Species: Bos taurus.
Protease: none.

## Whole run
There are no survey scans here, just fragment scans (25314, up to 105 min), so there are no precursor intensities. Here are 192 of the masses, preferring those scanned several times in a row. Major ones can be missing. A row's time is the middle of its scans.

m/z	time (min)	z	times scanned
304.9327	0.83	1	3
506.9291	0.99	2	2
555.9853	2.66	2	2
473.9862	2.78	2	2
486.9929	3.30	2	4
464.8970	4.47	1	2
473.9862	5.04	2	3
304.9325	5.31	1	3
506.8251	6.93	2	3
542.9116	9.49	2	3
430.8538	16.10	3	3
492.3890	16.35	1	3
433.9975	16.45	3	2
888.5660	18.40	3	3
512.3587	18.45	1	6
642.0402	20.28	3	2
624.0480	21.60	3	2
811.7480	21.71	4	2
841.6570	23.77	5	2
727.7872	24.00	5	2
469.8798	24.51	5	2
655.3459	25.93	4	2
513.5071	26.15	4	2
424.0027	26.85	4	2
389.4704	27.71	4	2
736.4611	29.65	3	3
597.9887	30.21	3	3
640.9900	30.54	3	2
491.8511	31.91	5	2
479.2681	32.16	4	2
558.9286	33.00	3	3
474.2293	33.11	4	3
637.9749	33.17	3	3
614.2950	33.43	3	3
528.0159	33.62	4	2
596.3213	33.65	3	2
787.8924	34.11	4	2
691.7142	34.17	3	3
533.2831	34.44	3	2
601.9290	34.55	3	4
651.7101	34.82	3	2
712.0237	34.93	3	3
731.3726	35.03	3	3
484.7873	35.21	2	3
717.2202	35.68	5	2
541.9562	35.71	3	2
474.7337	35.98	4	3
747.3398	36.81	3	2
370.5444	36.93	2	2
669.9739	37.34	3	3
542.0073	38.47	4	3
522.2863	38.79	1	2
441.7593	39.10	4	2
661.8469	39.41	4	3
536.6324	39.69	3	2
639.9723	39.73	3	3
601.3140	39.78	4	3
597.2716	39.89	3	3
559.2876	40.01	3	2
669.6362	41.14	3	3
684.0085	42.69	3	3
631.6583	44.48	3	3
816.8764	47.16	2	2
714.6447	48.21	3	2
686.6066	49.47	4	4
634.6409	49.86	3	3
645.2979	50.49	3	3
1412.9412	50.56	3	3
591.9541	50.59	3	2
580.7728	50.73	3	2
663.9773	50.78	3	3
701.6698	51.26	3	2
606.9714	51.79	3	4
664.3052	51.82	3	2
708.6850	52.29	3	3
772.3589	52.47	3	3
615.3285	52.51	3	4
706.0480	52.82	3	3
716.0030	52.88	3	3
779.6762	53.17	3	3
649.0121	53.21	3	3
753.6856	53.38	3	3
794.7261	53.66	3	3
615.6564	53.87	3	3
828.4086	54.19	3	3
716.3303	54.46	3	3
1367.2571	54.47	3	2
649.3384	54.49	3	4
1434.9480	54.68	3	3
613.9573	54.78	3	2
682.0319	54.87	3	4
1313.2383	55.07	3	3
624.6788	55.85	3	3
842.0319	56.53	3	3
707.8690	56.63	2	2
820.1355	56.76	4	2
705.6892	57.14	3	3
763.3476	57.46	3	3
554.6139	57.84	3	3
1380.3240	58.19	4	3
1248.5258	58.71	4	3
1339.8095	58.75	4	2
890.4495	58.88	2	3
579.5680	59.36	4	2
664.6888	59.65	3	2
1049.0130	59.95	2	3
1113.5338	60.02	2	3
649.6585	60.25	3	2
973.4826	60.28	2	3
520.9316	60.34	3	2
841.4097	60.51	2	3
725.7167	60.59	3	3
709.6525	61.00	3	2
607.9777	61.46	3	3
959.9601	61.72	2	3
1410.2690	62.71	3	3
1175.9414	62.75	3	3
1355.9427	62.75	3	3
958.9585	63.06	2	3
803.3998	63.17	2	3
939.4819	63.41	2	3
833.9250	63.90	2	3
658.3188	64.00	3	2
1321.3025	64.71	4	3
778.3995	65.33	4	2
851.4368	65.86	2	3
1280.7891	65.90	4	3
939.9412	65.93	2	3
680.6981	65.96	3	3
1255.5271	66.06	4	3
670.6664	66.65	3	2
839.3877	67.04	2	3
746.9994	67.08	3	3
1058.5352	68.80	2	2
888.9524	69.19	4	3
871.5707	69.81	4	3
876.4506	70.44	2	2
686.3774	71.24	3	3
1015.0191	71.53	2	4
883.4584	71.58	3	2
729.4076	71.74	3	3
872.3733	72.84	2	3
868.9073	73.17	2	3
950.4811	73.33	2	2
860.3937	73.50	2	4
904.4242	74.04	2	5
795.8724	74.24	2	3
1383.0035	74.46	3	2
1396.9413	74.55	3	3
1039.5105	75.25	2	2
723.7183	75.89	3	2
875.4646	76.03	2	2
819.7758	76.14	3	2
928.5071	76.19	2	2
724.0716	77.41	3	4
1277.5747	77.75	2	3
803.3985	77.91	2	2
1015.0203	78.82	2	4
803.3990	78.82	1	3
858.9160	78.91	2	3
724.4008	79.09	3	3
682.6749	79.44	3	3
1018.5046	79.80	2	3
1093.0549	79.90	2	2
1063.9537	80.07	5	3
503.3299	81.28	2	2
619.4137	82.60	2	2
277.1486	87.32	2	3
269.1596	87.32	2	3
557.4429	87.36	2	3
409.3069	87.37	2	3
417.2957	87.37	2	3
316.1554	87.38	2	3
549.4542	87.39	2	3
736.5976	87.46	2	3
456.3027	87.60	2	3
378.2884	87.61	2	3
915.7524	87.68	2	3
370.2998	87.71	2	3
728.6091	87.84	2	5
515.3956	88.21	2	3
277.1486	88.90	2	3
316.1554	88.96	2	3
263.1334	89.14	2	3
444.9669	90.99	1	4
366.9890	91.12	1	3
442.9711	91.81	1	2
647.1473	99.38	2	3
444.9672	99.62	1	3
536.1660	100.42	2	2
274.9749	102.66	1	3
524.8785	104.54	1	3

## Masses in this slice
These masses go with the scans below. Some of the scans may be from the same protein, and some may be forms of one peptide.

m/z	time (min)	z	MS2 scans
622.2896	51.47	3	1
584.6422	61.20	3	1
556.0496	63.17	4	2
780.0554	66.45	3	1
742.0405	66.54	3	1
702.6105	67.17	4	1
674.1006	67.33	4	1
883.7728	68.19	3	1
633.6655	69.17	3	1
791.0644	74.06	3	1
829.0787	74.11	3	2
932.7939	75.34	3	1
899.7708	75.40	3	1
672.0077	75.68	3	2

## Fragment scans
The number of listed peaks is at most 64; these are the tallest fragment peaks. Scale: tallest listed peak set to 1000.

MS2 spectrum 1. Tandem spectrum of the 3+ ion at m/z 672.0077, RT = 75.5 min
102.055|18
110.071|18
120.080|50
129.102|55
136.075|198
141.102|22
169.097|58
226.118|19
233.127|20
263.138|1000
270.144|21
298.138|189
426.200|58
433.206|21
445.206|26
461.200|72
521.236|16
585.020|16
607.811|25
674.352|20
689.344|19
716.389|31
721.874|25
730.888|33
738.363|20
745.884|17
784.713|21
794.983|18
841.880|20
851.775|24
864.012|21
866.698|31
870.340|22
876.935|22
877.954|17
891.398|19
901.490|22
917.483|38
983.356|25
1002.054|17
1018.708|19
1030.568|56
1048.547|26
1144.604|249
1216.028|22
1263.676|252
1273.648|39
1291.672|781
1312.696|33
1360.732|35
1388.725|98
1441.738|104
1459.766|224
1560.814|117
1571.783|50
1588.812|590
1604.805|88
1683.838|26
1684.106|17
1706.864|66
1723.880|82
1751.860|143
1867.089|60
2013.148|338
Fragment matches:
| m/z | ion |
|---|---|
| 263.14 | y_2 |
| 1291.67 | b_11 |
| 1588.81 | b_14 |
| 1263.68 | a_11 |
| 1144.60 | b_10 |
| 1459.77 | b_13 |
| 136.08 | Imm-Y |
| 298.14 | internal PAE |
| 1751.86 | b_15 |
| 1560.81 | a_14 |
| 1441.74 | b_13-H2O |
| 1388.73 | b_12 |
| 1723.88 | a_15 |
| 461.20 | internal PAEY |
| 426.20 | y_3 |
| 169.10 | internal PA |
| 1030.57 | b_9 |
| 120.08 | Imm-F |
| 1571.78 | b_14-NH3 |
| 1273.65 | b_11-H2O |
| 917.48 | b_8 |
| 1360.73 | a_12 |
| 445.21 | internal FPAE |
| 721.87 | b_13-NH3++ |
| 876.94 | y_15-H2O++ |
| 141.10 | internal PA-CO |
| 226.12 | b_2-H2O |
| 102.06 | Imm-E |
Peptide call: DKGAFRIEINFPAEYPF (0.98)

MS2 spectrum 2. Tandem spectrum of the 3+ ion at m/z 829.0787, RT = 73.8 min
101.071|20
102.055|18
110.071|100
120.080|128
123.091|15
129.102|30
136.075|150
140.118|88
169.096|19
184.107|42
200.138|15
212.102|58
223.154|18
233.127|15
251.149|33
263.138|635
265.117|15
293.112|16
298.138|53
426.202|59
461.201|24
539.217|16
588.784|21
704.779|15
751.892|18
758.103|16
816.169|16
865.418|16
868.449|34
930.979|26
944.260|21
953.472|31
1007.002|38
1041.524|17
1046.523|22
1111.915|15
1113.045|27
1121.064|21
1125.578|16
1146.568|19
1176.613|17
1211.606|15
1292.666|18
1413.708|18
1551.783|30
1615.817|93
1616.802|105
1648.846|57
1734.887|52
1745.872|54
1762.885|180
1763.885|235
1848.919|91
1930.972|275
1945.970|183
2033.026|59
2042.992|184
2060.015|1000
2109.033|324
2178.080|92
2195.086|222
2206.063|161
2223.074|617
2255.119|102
Relative to scan 1, this peptide measures about 471.21 Da heavier. Recurring here: that scan's y_2 and y_3. Shifted by that mass: scan 1's b_10 to 1615.82 (b_14 here), b_11 to 1762.89 (b_15 here), b_13 to 1930.97 (b_17 here), b_14 to 2060.02 (b_18 here), b_15 to 2223.07 (b_19 here).
Fragment matches:
| m/z | ion |
|---|---|
| 2060.02 | b_18 |
| 263.14 | y_2 |
| 2223.07 | b_19 |
| 1930.97 | b_17 |
| 1763.89 | b_15 iso1 |
| 2195.09 | a_19 |
| 2042.99 | b_18-NH3 |
| 1762.89 | b_15 |
| 2206.06 | b_19-NH3 |
| 136.08 | Imm-Y |
| 120.08 | Imm-F |
| 1615.82 | b_14 |
| 426.20 | y_3 |
| 212.10 | b_2 |
| 1745.87 | b_15-NH3 |
| 298.14 | internal PAE |
| 1734.89 | a_15 |
| 184.11 | a_2 |
| 461.20 | internal PAEY |
| 169.10 | internal PA |
| 1146.57 | b_10 |
| 102.06 | Imm-E |
| 293.11 | internal EY |
| 265.12 | internal EY-CO |
Peptide call: NPPYDKGAFRIEINFPAEYPF (0.90)

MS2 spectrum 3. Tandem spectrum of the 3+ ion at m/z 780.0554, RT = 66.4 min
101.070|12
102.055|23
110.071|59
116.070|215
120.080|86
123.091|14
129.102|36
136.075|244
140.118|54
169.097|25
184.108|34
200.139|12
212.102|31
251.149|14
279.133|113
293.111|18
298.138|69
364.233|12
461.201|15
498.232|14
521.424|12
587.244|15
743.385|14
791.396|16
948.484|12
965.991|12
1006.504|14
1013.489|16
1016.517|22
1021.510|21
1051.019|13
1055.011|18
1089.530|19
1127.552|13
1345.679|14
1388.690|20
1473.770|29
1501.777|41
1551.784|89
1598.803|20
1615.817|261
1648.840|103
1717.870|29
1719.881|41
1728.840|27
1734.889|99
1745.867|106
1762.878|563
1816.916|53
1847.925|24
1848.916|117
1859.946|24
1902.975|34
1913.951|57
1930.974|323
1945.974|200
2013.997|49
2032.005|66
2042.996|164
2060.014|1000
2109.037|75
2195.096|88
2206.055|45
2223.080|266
Compared with scan 2, this peptide measures about 147.07 Da lighter. The peaks in common include that scan's b_2, b_14, b_15, b_17, b_18 and b_19. Shifted by that mass: that scan's y_2 to 116.07 (y_1 here), y_3 to 279.13 (y_2 here).
Fragment matches:
| m/z | ion |
|---|---|
| 2060.01 | b_18 |
| 1762.88 | b_15 |
| 1930.97 | b_17 |
| 2223.08 | b_19 |
| 1615.82 | b_14 |
| 136.08 | Imm-Y |
| 116.07 | y_1 |
| 2043.00 | b_18-NH3 |
| 1848.92 | y_16-H2O |
| 279.13 | y_2 |
| 1745.87 | b_15-NH3 |
| 1734.89 | y_15-NH3 |
| 2195.10 | a_19 |
| 120.08 | Imm-F |
| 2109.04 | y_18-H2O |
| 298.14 | internal PAE |
| 1913.95 | b_17-NH3 |
| 2206.06 | b_19-NH3 |
| 1501.78 | b_13 |
| 184.11 | a_2 |
| 1902.98 | a_17 |
| 212.10 | b_2 |
| 1473.77 | a_13 |
| 169.10 | internal PA |
| 1859.95 | b_16 |
| 102.06 | Imm-E |
| 1021.51 | b_18-H2O++ |
| 1598.80 | b_14-NH3 |
| 1388.69 | b_12 |
| 293.11 | internal EY |
| 461.20 | y_4-H2O |
| 587.24 | b_5 |
| 1006.50 | y_17-H2O++ |
| 965.99 | b_17++ |
Peptide call: NPPYDKGAFRIEINFPAEYP (0.99)

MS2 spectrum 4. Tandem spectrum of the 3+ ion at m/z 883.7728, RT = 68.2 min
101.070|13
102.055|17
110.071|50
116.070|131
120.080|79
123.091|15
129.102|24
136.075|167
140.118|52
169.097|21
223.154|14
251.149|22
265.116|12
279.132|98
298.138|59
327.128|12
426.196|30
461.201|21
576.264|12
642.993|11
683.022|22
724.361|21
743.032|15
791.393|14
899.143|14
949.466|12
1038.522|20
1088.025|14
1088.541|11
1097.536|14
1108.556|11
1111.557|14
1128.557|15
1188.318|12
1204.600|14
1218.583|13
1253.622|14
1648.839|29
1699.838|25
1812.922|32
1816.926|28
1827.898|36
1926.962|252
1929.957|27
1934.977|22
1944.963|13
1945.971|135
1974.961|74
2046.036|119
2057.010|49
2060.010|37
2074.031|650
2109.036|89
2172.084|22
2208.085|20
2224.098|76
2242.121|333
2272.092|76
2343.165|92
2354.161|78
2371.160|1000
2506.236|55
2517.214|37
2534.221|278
Relative to scan 3, the neutral mass is about 311.15 Da heavier. Shared peaks include scan 3's y_1 and y_2. Moved by the same mass: scan 3's b_12 to 1699.84 (b_15 here), b_13 to 1812.92 (b_16 here), b_14 to 1926.96 (b_17 here), b_15 to 2074.03 (b_18 here), b_17 to 2242.12 (b_20 here).
Fragment matches:
| m/z | ion |
|---|---|
| 2371.16 | b_21 |
| 2074.03 | b_18 |
| 2242.12 | b_20 |
| 2534.22 | b_22 |
| 1926.96 | b_17 |
| 136.08 | Imm-Y |
| 116.07 | y_1 |
| 2046.04 | a_18 |
| 279.13 | y_2 |
| 2343.17 | a_21 |
| 2109.04 | y_18-H2O |
| 120.08 | Imm-F |
| 2224.10 | y_19 |
| 298.14 | internal PAE |
| 2506.24 | a_22 |
| 2057.01 | b_18-NH3 |
| 2517.21 | b_22-NH3 |
| 1812.92 | b_16 |
| 426.20 | b_4 |
| 1699.84 | b_15 |
| 461.20 | y_4-H2O |
| 169.10 | internal PA |
| 102.06 | Imm-E |
| 1218.58 | y_21-NH3++ |
| 327.13 | internal PDN |
| 576.26 | y_5 |
Peptide call: VPDNPPYDKGAFRIEINFPAEYP (0.90)

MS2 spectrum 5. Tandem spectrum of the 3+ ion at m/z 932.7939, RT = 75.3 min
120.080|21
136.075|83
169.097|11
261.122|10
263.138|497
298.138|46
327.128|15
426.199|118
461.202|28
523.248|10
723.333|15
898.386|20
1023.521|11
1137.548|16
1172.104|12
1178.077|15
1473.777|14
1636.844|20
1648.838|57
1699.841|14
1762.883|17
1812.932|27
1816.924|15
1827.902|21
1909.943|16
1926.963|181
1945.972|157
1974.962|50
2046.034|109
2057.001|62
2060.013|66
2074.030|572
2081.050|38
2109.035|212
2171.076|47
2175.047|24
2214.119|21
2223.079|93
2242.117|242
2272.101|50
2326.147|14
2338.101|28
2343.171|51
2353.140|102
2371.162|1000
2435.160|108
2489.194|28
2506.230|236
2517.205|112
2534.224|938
Relative to scan 4, the neutral mass is about 147.06 Da heavier. Recurring here: scan 4's b_4, b_15, b_16, b_17, b_18, b_20, b_21 and b_22. Moved by the same mass: scan 4's y_1 to 263.14 (y_2 here), y_5 to 723.33 (y_6 here).
Fragment matches:
| m/z | ion |
|---|---|
| 2371.16 | b_21 |
| 2534.22 | b_22 |
| 2074.03 | b_18 |
| 263.14 | y_2 |
| 2242.12 | b_20 |
| 2506.23 | a_22 |
| 1926.96 | b_17 |
| 426.20 | b_4 |
| 2517.21 | b_22-NH3 |
| 2046.03 | a_18 |
| 2353.14 | b_21-H2O |
| 136.08 | Imm-Y |
| 2057.00 | b_18-NH3 |
| 2343.17 | a_21 |
| 2171.08 | b_19 |
| 298.14 | internal PAE |
| 461.20 | internal PAEY |
| 1812.93 | b_16 |
| 2214.12 | a_20 |
| 120.08 | Imm-F |
| 898.39 | b_8 |
| 1137.55 | y_19++ |
| 1909.94 | b_17-NH3 |
| 327.13 | internal PDN |
| 723.33 | y_6 |
| 1699.84 | b_15 |
| 169.10 | internal PA |
| 261.12 | internal PY |
| 523.25 | b_5 |
Peptide call: VPDNPPYDKGAFRIEINFPAEYPF (0.90)

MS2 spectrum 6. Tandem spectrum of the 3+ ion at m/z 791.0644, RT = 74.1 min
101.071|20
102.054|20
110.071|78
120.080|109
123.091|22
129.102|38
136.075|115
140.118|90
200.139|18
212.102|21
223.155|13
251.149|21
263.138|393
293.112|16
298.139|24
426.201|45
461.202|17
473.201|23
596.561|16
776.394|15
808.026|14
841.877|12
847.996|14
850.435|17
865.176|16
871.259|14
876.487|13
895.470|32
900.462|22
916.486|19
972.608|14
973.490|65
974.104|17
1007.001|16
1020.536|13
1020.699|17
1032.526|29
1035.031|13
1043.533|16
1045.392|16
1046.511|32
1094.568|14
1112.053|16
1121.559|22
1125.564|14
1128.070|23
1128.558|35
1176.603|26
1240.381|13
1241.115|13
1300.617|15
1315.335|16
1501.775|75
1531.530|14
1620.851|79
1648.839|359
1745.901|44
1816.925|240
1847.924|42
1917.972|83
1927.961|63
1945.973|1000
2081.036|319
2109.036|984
Against scan 2, the neutral mass is about 114.04 Da lighter. Recurring here: that scan's y_2 and y_3. Moved by the same mass: that scan's b_10 to 1032.53 (b_9 here), b_14 to 1501.78 (b_13 here), b_15 to 1648.84 (b_14 here), b_17 to 1816.93 (b_16 here), b_18 to 1945.97 (b_17 here).
Fragment matches:
| m/z | ion |
|---|---|
| 1945.97 | b_17 |
| 2109.04 | b_18 |
| 263.14 | y_2 |
| 1648.84 | b_14 |
| 2081.04 | a_18 |
| 1816.93 | b_16 |
| 136.08 | Imm-Y |
| 120.08 | Imm-F |
| 1917.97 | a_17 |
| 1620.85 | a_14 |
| 1501.78 | b_13 |
| 973.49 | b_17++ |
| 1927.96 | b_17-H2O |
| 426.20 | y_3 |
| 1745.90 | b_15 |
| 1128.56 | y_19-H2O++ |
| 1046.51 | b_18-NH3++ |
| 1032.53 | b_9 |
| 298.14 | internal PAE |
| 473.20 | b_4 |
| 900.46 | b_16-NH3++ |
| 102.05 | Imm-E |
| 461.20 | internal PAEY |
| 293.11 | internal EY |
Peptide call: PPYDKGAFRIEINFPAEYPF (0.90)

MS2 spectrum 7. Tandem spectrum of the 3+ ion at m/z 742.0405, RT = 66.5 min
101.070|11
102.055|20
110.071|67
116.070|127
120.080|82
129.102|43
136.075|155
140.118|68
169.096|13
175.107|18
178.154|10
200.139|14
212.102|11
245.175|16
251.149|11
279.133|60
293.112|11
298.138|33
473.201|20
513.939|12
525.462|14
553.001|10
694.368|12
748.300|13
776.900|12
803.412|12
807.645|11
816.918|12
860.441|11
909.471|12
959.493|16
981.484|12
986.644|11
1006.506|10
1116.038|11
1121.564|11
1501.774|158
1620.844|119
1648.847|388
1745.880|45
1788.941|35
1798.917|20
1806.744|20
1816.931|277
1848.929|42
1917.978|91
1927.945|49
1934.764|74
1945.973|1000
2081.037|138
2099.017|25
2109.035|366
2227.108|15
Compared with scan 3, this peptide measures about 114.04 Da lighter. Shared peaks include that scan's y_1 and y_2. Shifted by that mass: that scan's b_5 to 473.20 (b_4 here), b_14 to 1501.77 (b_13 here), b_15 to 1648.85 (b_14 here), b_16 to 1745.88 (b_15 here), b_17 to 1816.93 (b_16 here).
Fragment matches:
| m/z | ion |
|---|---|
| 1945.97 | b_17 |
| 1648.85 | b_14 |
| 2109.04 | b_18 |
| 1816.93 | b_16 |
| 1501.77 | b_13 |
| 136.08 | Imm-Y |
| 2081.04 | a_18 |
| 116.07 | y_1 |
| 1620.84 | a_14 |
| 1917.98 | a_17 |
| 120.08 | Imm-F |
| 279.13 | y_2 |
| 1745.88 | b_15 |
| 1848.93 | y_16-H2O |
| 1788.94 | a_16 |
| 298.14 | internal PAE |
| 102.06 | Imm-E |
| 473.20 | b_4 |
| 1798.92 | b_16-H2O |
| 169.10 | internal PA |
| 694.37 | b_12++ |
| 293.11 | internal EY |
Peptide call: PPYDKGAFRIEINFPAEYP (0.90)

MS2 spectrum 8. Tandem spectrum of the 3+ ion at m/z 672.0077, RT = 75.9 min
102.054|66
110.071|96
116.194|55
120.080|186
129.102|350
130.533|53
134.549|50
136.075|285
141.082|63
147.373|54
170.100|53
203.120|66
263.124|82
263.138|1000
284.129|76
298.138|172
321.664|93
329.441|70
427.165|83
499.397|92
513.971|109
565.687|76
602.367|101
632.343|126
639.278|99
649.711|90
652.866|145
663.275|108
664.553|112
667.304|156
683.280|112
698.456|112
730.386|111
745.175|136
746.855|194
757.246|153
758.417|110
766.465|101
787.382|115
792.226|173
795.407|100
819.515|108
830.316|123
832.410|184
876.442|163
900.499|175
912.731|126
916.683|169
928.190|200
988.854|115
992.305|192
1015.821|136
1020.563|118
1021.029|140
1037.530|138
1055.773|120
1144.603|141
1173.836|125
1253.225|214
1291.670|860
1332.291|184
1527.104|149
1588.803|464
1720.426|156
The same precursor as scan 1 and at about the same time. Shared peaks include that scan's b_10, b_11, b_14 and y_2.
Fragment matches:
| m/z | ion |
|---|---|
| 263.14 | y_2 |
| 1291.67 | b_11 |
| 1588.80 | b_14 |
| 136.08 | Imm-Y |
| 120.08 | Imm-F |
| 298.14 | internal PAE |
| 876.44 | b_15++ |
| 1144.60 | b_10 |
| 730.39 | b_13++ |
| 102.05 | Imm-E |
Peptide call: DKGAFRIEINFPAEYPF (0.90)

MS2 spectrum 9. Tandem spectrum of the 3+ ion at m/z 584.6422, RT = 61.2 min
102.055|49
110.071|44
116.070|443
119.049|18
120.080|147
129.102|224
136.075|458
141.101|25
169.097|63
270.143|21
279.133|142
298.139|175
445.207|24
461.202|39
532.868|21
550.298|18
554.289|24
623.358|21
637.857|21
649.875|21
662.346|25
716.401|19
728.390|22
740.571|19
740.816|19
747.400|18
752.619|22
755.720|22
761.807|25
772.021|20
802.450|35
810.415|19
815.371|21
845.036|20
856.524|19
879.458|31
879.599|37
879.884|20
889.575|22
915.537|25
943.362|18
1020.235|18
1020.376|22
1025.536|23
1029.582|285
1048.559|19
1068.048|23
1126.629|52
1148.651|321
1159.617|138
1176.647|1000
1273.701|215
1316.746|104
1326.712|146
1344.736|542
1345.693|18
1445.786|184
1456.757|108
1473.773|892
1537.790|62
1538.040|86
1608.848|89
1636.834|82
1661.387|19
Against scan 7, the neutral mass is about 472.19 Da lighter. The peaks in common include scan 7's y_1 and y_2. Moved by the same mass: that scan's b_13 to 1029.58 (b_9 here), b_14 to 1176.65 (b_10 here), b_15 to 1273.70 (b_11 here), b_16 to 1344.74 (b_12 here), b_17 to 1473.77 (b_13 here).
Fragment matches:
| m/z | ion |
|---|---|
| 1176.65 | b_10 |
| 1473.77 | b_13 |
| 1344.74 | b_12 |
| 136.08 | Imm-Y |
| 116.07 | y_1 |
| 1148.65 | a_10 |
| 1029.58 | b_9 |
| 1273.70 | b_11 |
| 1445.79 | a_13 |
| 298.14 | internal PAE |
| 120.08 | b_3-H2O++ |
| 1326.71 | b_12-H2O |
| 279.13 | y_2 |
| 1159.62 | b_10-NH3 |
| 1456.76 | b_13-NH3 |
| 1316.75 | a_12 |
| 1608.85 | a_14 |
| 1636.83 | b_14 |
| 169.10 | b_2-NH3 |
| 102.06 | Imm-E |
| 461.20 | y_4-H2O |
| 802.45 | b_7 |
| 915.54 | b_8 |
| 445.21 | internal FPAE |
| 728.39 | b_13-H2O++ |
| 810.42 | b_14-NH3++ |
Peptide call: KGAFRIEINFPAEYP (0.99)

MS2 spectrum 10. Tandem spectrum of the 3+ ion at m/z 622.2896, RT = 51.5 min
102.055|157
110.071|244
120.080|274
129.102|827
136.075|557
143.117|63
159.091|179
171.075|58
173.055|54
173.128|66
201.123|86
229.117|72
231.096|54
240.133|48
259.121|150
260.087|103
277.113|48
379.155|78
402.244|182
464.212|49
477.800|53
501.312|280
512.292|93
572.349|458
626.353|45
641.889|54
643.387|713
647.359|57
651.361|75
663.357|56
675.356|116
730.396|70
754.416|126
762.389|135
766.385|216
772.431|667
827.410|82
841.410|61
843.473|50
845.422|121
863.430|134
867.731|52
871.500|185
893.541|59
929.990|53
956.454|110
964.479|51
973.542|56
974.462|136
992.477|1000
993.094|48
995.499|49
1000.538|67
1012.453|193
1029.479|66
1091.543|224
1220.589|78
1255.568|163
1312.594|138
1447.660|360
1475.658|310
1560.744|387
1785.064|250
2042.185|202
Fragment matches:
| m/z | ion |
|---|---|
| 136.08 | Imm-Y |
| 1447.66 | a_12 |
| 1475.66 | b_12 |
| 120.08 | Imm-F |
| 766.39 | b_6 |
| 1012.45 | b_8 |
| 1255.57 | b_10 |
| 1312.59 | b_11 |
| 260.09 | y_3-NH3 |
| 651.36 | b_5 |
| 173.06 | y_2-NH3 |
| 277.11 | y_3 |
Peptide call: AFRIYDMDKDGYISNG (0.90)
Apparently also in the isolation window: IRQNYSTEVEAAVNRL (3+, m/z 621.66): y_3 402.24, y_4 501.31, b_4 512.29, y_5 572.35, y_6 643.39, b_5 675.36, b_6 762.39, y_7 772.43, b_7 863.43, y_8 871.50, b_8 992.48, y_9 1000.54, b_9 1091.54, b_10 1220.59

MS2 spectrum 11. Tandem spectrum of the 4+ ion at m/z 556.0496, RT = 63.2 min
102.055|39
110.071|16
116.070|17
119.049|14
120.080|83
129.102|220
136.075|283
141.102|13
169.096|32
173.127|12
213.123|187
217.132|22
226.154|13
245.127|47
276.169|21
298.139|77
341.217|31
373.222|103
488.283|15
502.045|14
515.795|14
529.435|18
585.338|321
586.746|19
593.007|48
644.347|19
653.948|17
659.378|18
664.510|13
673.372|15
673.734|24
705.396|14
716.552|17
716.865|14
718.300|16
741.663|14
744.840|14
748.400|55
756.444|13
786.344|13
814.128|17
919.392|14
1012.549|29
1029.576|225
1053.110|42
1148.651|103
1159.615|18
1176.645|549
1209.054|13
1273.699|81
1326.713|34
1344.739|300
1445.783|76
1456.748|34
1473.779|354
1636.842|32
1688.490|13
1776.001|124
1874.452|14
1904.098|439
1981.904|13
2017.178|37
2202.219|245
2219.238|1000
Relative to scan 9, the neutral mass is about 469.26 Da heavier. Shared peaks include that scan's b_9, b_10, b_11, b_12, b_13, b_14 and y_1. Shifted by that mass: scan 9's y_2 to 748.40 (y_6 here).
Fragment matches:
| m/z | ion |
|---|---|
| 1176.65 | b_10 |
| 1473.78 | b_13 |
| 585.34 | y_5 |
| 1344.74 | b_12 |
| 136.08 | Imm-Y |
| 1029.58 | b_9 |
| 213.12 | y_2 |
| 1148.65 | a_10 |
| 373.22 | internal PFK |
| 120.08 | b_3-H2O++ |
| 1273.70 | b_11 |
| 298.14 | internal PAE |
| 1445.78 | a_13 |
| 748.40 | y_6 |
| 245.13 | internal FP |
| 102.06 | Imm-E |
| 1456.75 | b_13-NH3 |
| 169.10 | b_2-NH3 |
| 1636.84 | b_14 |
| 341.22 | y_3 |
| 1012.55 | b_9-NH3 |
| 217.13 | internal FP-CO |
| 276.17 | internal FK |
| 1159.62 | b_10-NH3 |
| 116.07 | y_1 |
| 488.28 | y_4 |
| 226.15 | internal KP |
Peptide call: KGAFRIEINFPAEYPFKPP (0.99)

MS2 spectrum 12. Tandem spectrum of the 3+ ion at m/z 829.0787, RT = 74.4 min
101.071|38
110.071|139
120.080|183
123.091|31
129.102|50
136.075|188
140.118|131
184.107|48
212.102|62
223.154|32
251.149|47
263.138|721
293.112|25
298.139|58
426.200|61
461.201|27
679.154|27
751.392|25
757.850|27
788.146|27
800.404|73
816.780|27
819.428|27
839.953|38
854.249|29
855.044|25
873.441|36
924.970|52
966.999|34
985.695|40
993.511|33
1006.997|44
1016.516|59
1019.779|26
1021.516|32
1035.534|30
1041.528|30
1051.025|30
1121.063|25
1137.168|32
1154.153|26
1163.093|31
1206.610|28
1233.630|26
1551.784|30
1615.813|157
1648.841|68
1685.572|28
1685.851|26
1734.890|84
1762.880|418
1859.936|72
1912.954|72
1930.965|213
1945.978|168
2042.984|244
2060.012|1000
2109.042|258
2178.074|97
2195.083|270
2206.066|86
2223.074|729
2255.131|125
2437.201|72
The same precursor as scan 2. The peaks in common include scan 2's b_2, b_14, b_15, b_17, b_18, b_19, y_2 and y_3.
Fragment matches:
| m/z | ion |
|---|---|
| 2060.01 | b_18 |
| 2223.07 | b_19 |
| 263.14 | y_2 |
| 1762.88 | b_15 |
| 2195.08 | a_19 |
| 2042.98 | b_18-NH3 |
| 1930.97 | b_17 |
| 136.08 | Imm-Y |
| 120.08 | Imm-F |
| 1615.81 | b_14 |
| 2206.07 | b_19-NH3 |
| 1734.89 | a_15 |
| 1859.94 | b_16 |
| 1912.95 | b_17-H2O |
| 212.10 | b_2 |
| 426.20 | y_3 |
| 298.14 | internal PAE |
| 184.11 | a_2 |
| 461.20 | internal PAEY |
| 751.39 | b_13++ |
| 293.11 | internal EY |
Peptide call: NPPYDKGAFRIEINFPAEYPF (0.90)

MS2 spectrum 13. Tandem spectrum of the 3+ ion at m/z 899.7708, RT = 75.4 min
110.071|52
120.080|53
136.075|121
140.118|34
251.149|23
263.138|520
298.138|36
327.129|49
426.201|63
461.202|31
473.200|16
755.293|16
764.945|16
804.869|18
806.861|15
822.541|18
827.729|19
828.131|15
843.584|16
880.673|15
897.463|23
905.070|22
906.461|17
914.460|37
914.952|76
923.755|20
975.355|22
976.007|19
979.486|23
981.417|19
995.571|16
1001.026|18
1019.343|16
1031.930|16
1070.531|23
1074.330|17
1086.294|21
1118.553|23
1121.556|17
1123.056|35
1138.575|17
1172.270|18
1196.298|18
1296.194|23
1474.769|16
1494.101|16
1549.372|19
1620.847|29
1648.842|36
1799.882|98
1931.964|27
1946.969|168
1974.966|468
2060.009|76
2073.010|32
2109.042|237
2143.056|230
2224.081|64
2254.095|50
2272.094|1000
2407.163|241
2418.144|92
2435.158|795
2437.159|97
Against scan 5, this peptide measures about 99.07 Da lighter. The peaks in common include that scan's y_2. Moved by the same mass: that scan's b_4 to 327.13 (b_3 here), b_18 to 1974.97 (b_17 here), b_20 to 2143.06 (b_19 here), b_21 to 2272.09 (b_20 here), b_22 to 2435.16 (b_21 here).
Fragment matches:
| m/z | ion |
|---|---|
| 2272.09 | b_20 |
| 2435.16 | b_21 |
| 263.14 | y_2 |
| 1974.97 | b_17 |
| 2407.16 | a_21 |
| 2143.06 | b_19 |
| 1946.97 | a_17 |
| 136.08 | Imm-Y |
| 2418.14 | b_21-NH3 |
| 426.20 | y_3 |
| 120.08 | Imm-F |
| 2254.10 | b_20-H2O |
| 327.13 | b_3 |
| 914.46 | b_16++ |
| 298.14 | internal PAE |
| 461.20 | internal PAEY |
| 473.20 | internal PPYD |
Peptide call: PDNPPYDKGAFRIEINFPAEYPF (0.90)

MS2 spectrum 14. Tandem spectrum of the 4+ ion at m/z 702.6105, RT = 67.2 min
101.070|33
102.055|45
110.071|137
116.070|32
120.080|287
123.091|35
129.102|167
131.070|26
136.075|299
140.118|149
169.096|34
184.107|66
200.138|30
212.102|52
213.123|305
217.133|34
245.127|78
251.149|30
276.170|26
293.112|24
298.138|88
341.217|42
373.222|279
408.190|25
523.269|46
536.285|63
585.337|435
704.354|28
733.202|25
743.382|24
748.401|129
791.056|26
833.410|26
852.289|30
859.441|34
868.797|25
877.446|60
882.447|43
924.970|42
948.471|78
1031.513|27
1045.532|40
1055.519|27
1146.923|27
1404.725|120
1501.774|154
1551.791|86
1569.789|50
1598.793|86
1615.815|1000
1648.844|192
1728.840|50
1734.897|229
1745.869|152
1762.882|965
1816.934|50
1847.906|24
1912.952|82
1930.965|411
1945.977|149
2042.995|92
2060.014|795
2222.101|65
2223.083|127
Relative to scan 2, the neutral mass is about 322.20 Da heavier. Recurring here: scan 2's b_2, b_14, b_15, b_17, b_18 and b_19. Moved by the same mass: scan 2's y_2 to 585.34 (y_5 here), y_3 to 748.40 (y_6 here).
Fragment matches:
| m/z | ion |
|---|---|
| 1615.82 | b_14 |
| 1762.88 | b_15 |
| 2060.01 | b_18 |
| 585.34 | y_5 |
| 1930.97 | b_17 |
| 213.12 | y_2 |
| 136.08 | Imm-Y |
| 120.08 | Imm-F |
| 373.22 | internal PFK |
| 1734.90 | a_15 |
| 1501.77 | b_13 |
| 1745.87 | b_15-NH3 |
| 748.40 | y_6 |
| 2223.08 | b_19 |
| 2043.00 | b_18-NH3 |
| 298.14 | internal PAE |
| 1598.79 | b_14-NH3 |
| 1912.95 | b_17-H2O |
| 948.47 | y_8 |
| 245.13 | internal FP |
| 184.11 | a_2 |
| 536.29 | internal YPFK |
| 877.45 | y_7 |
| 212.10 | b_2 |
| 523.27 | y_9++ |
| 102.06 | Imm-E |
| 341.22 | y_3 |
| 1045.53 | y_9 |
| 217.13 | internal FP-CO |
| 169.10 | internal PA |
| 116.07 | y_1 |
| 276.17 | internal FK |
| 408.19 | internal YPF |
| 293.11 | internal EY |
Peptide call: NPPYDKGAFRIEINFPAEYPFKPP (0.90)

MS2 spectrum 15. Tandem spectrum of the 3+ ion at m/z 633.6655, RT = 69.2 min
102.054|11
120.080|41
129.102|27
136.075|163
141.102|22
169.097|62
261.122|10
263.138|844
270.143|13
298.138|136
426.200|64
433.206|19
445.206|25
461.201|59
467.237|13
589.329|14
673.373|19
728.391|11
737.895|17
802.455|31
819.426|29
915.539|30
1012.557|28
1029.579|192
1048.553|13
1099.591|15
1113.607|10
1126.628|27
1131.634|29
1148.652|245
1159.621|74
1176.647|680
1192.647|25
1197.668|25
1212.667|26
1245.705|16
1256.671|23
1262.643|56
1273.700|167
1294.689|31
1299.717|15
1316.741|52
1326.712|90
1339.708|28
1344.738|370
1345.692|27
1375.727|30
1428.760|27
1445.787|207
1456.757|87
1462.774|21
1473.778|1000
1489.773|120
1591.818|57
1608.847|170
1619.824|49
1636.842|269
Compared with scan 1, the neutral mass is about 115.03 Da lighter. Recurring here: that scan's y_2 and y_3. Moved by the same mass: scan 1's b_8 to 802.46 (b_7 here), b_9 to 915.54 (b_8 here), b_10 to 1029.58 (b_9 here), b_11 to 1176.65 (b_10 here), b_12 to 1273.70 (b_11 here).
Fragment matches:
| m/z | ion |
|---|---|
| 1473.78 | b_13 |
| 263.14 | y_2 |
| 1176.65 | b_10 |
| 1344.74 | b_12 |
| 1636.84 | b_14 |
| 1148.65 | a_10 |
| 1445.79 | a_13 |
| 1029.58 | b_9 |
| 1608.85 | a_14 |
| 1273.70 | b_11 |
| 136.08 | Imm-Y |
| 298.14 | internal PAE |
| 1456.76 | b_13-NH3 |
| 1159.62 | b_10-NH3 |
| 426.20 | y_3 |
| 169.10 | b_2-NH3 |
| 461.20 | internal PAEY |
| 1316.74 | a_12 |
| 1619.82 | b_14-NH3 |
| 120.08 | b_3-H2O++ |
| 802.46 | b_7 |
| 915.54 | b_8 |
| 1012.56 | b_9-NH3 |
| 445.21 | internal FPAE |
| 1256.67 | b_11-NH3 |
| 1245.71 | a_11 |
| 728.39 | b_13-H2O++ |
| 102.05 | Imm-E |
| 261.12 | internal YP |
Peptide call: KGAFRIEINFPAEYPF (0.99)

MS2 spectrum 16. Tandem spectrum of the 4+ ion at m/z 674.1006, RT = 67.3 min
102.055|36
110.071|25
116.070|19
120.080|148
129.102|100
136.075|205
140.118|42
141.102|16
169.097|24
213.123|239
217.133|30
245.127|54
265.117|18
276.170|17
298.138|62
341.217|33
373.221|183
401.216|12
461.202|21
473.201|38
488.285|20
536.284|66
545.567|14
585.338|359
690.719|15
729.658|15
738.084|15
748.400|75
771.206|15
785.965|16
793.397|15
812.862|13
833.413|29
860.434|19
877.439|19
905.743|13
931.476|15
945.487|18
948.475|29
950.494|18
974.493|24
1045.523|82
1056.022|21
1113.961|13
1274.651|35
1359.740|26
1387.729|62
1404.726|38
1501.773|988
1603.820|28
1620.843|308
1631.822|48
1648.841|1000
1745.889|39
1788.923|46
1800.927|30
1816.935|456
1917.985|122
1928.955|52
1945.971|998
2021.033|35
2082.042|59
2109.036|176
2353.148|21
Compared with scan 14, this peptide measures about 114.04 Da lighter. Shared peaks include scan 14's y_1, y_2, y_3, y_5, y_6, y_7, y_8 and y_9. Shifted by that mass: that scan's b_13 to 1387.73 (b_12 here), b_14 to 1501.77 (b_13 here), b_15 to 1648.84 (b_14 here), b_17 to 1816.94 (b_16 here), b_18 to 1945.97 (b_17 here).
Fragment matches:
| m/z | ion |
|---|---|
| 1648.84 | b_14 |
| 1945.97 | b_17 |
| 1501.77 | b_13 |
| 1816.94 | b_16 |
| 585.34 | y_5 |
| 1620.84 | a_14 |
| 213.12 | y_2 |
| 136.08 | Imm-Y |
| 373.22 | internal PFK |
| 2109.04 | b_18 |
| 120.08 | Imm-F |
| 1917.99 | a_17 |
| 1045.52 | y_9 |
| 748.40 | y_6 |
| 536.28 | internal YPFK |
| 298.14 | internal PAE |
| 1387.73 | b_12 |
| 245.13 | internal FP |
| 1928.96 | b_17-NH3 |
| 1631.82 | b_14-NH3 |
| 1788.92 | a_16 |
| 1745.89 | b_15 |
| 473.20 | b_4 |
| 102.06 | Imm-E |
| 1274.65 | b_11 |
| 341.22 | y_3 |
| 1800.93 | y_15-NH3 |
| 217.13 | internal FP-CO |
| 948.48 | y_8 |
| 1359.74 | a_12 |
| 169.10 | internal PA |
| 974.49 | y_16-NH3++ |
| 2353.15 | b_20 |
| 461.20 | internal PAEY |
| 488.29 | y_4 |
| 877.44 | y_7 |
| 116.07 | y_1 |
| 276.17 | internal FK |
| 141.10 | internal PA-CO |
Peptide call: PPYDKGAFRIEINFPAEYPFKPP (0.99)

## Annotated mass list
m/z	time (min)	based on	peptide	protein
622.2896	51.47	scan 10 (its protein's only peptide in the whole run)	AFRIYDMDKDGYISNG	PPP3R1 (rests on one peptide)
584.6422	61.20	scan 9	KGAFRIEINFPAEYP	UBE2L3
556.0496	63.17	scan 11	KGAFRIEINFPAEYPFKPP	UBE2L3
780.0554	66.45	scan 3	NPPYDKGAFRIEINFPAEYP	UBE2L3
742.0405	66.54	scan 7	PPYDKGAFRIEINFPAEYP	UBE2L3
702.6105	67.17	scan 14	NPPYDKGAFRIEINFPAEYPFKPP	UBE2L3
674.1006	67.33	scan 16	PPYDKGAFRIEINFPAEYPFKPP	UBE2L3
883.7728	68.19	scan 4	VPDNPPYDKGAFRIEINFPAEYP	UBE2L3
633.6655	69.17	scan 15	KGAFRIEINFPAEYPF	UBE2L3
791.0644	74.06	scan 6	PPYDKGAFRIEINFPAEYPF	UBE2L3
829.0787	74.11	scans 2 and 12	NPPYDKGAFRIEINFPAEYPF	UBE2L3
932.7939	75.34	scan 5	VPDNPPYDKGAFRIEINFPAEYPF	UBE2L3
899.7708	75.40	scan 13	PDNPPYDKGAFRIEINFPAEYPF	UBE2L3
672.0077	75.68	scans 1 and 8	DKGAFRIEINFPAEYPF	UBE2L3

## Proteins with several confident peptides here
- Scans 1, 2, 3, 4, 5, 6, 7, 8, 9, 11, 12, 13, 14, 15 and 16: 13 peptides of Ubiquitin-conjugating enzyme E2 L3 (UBE2L3, Q3MHP1). These scans cover residues 40-66 of its 154 residues.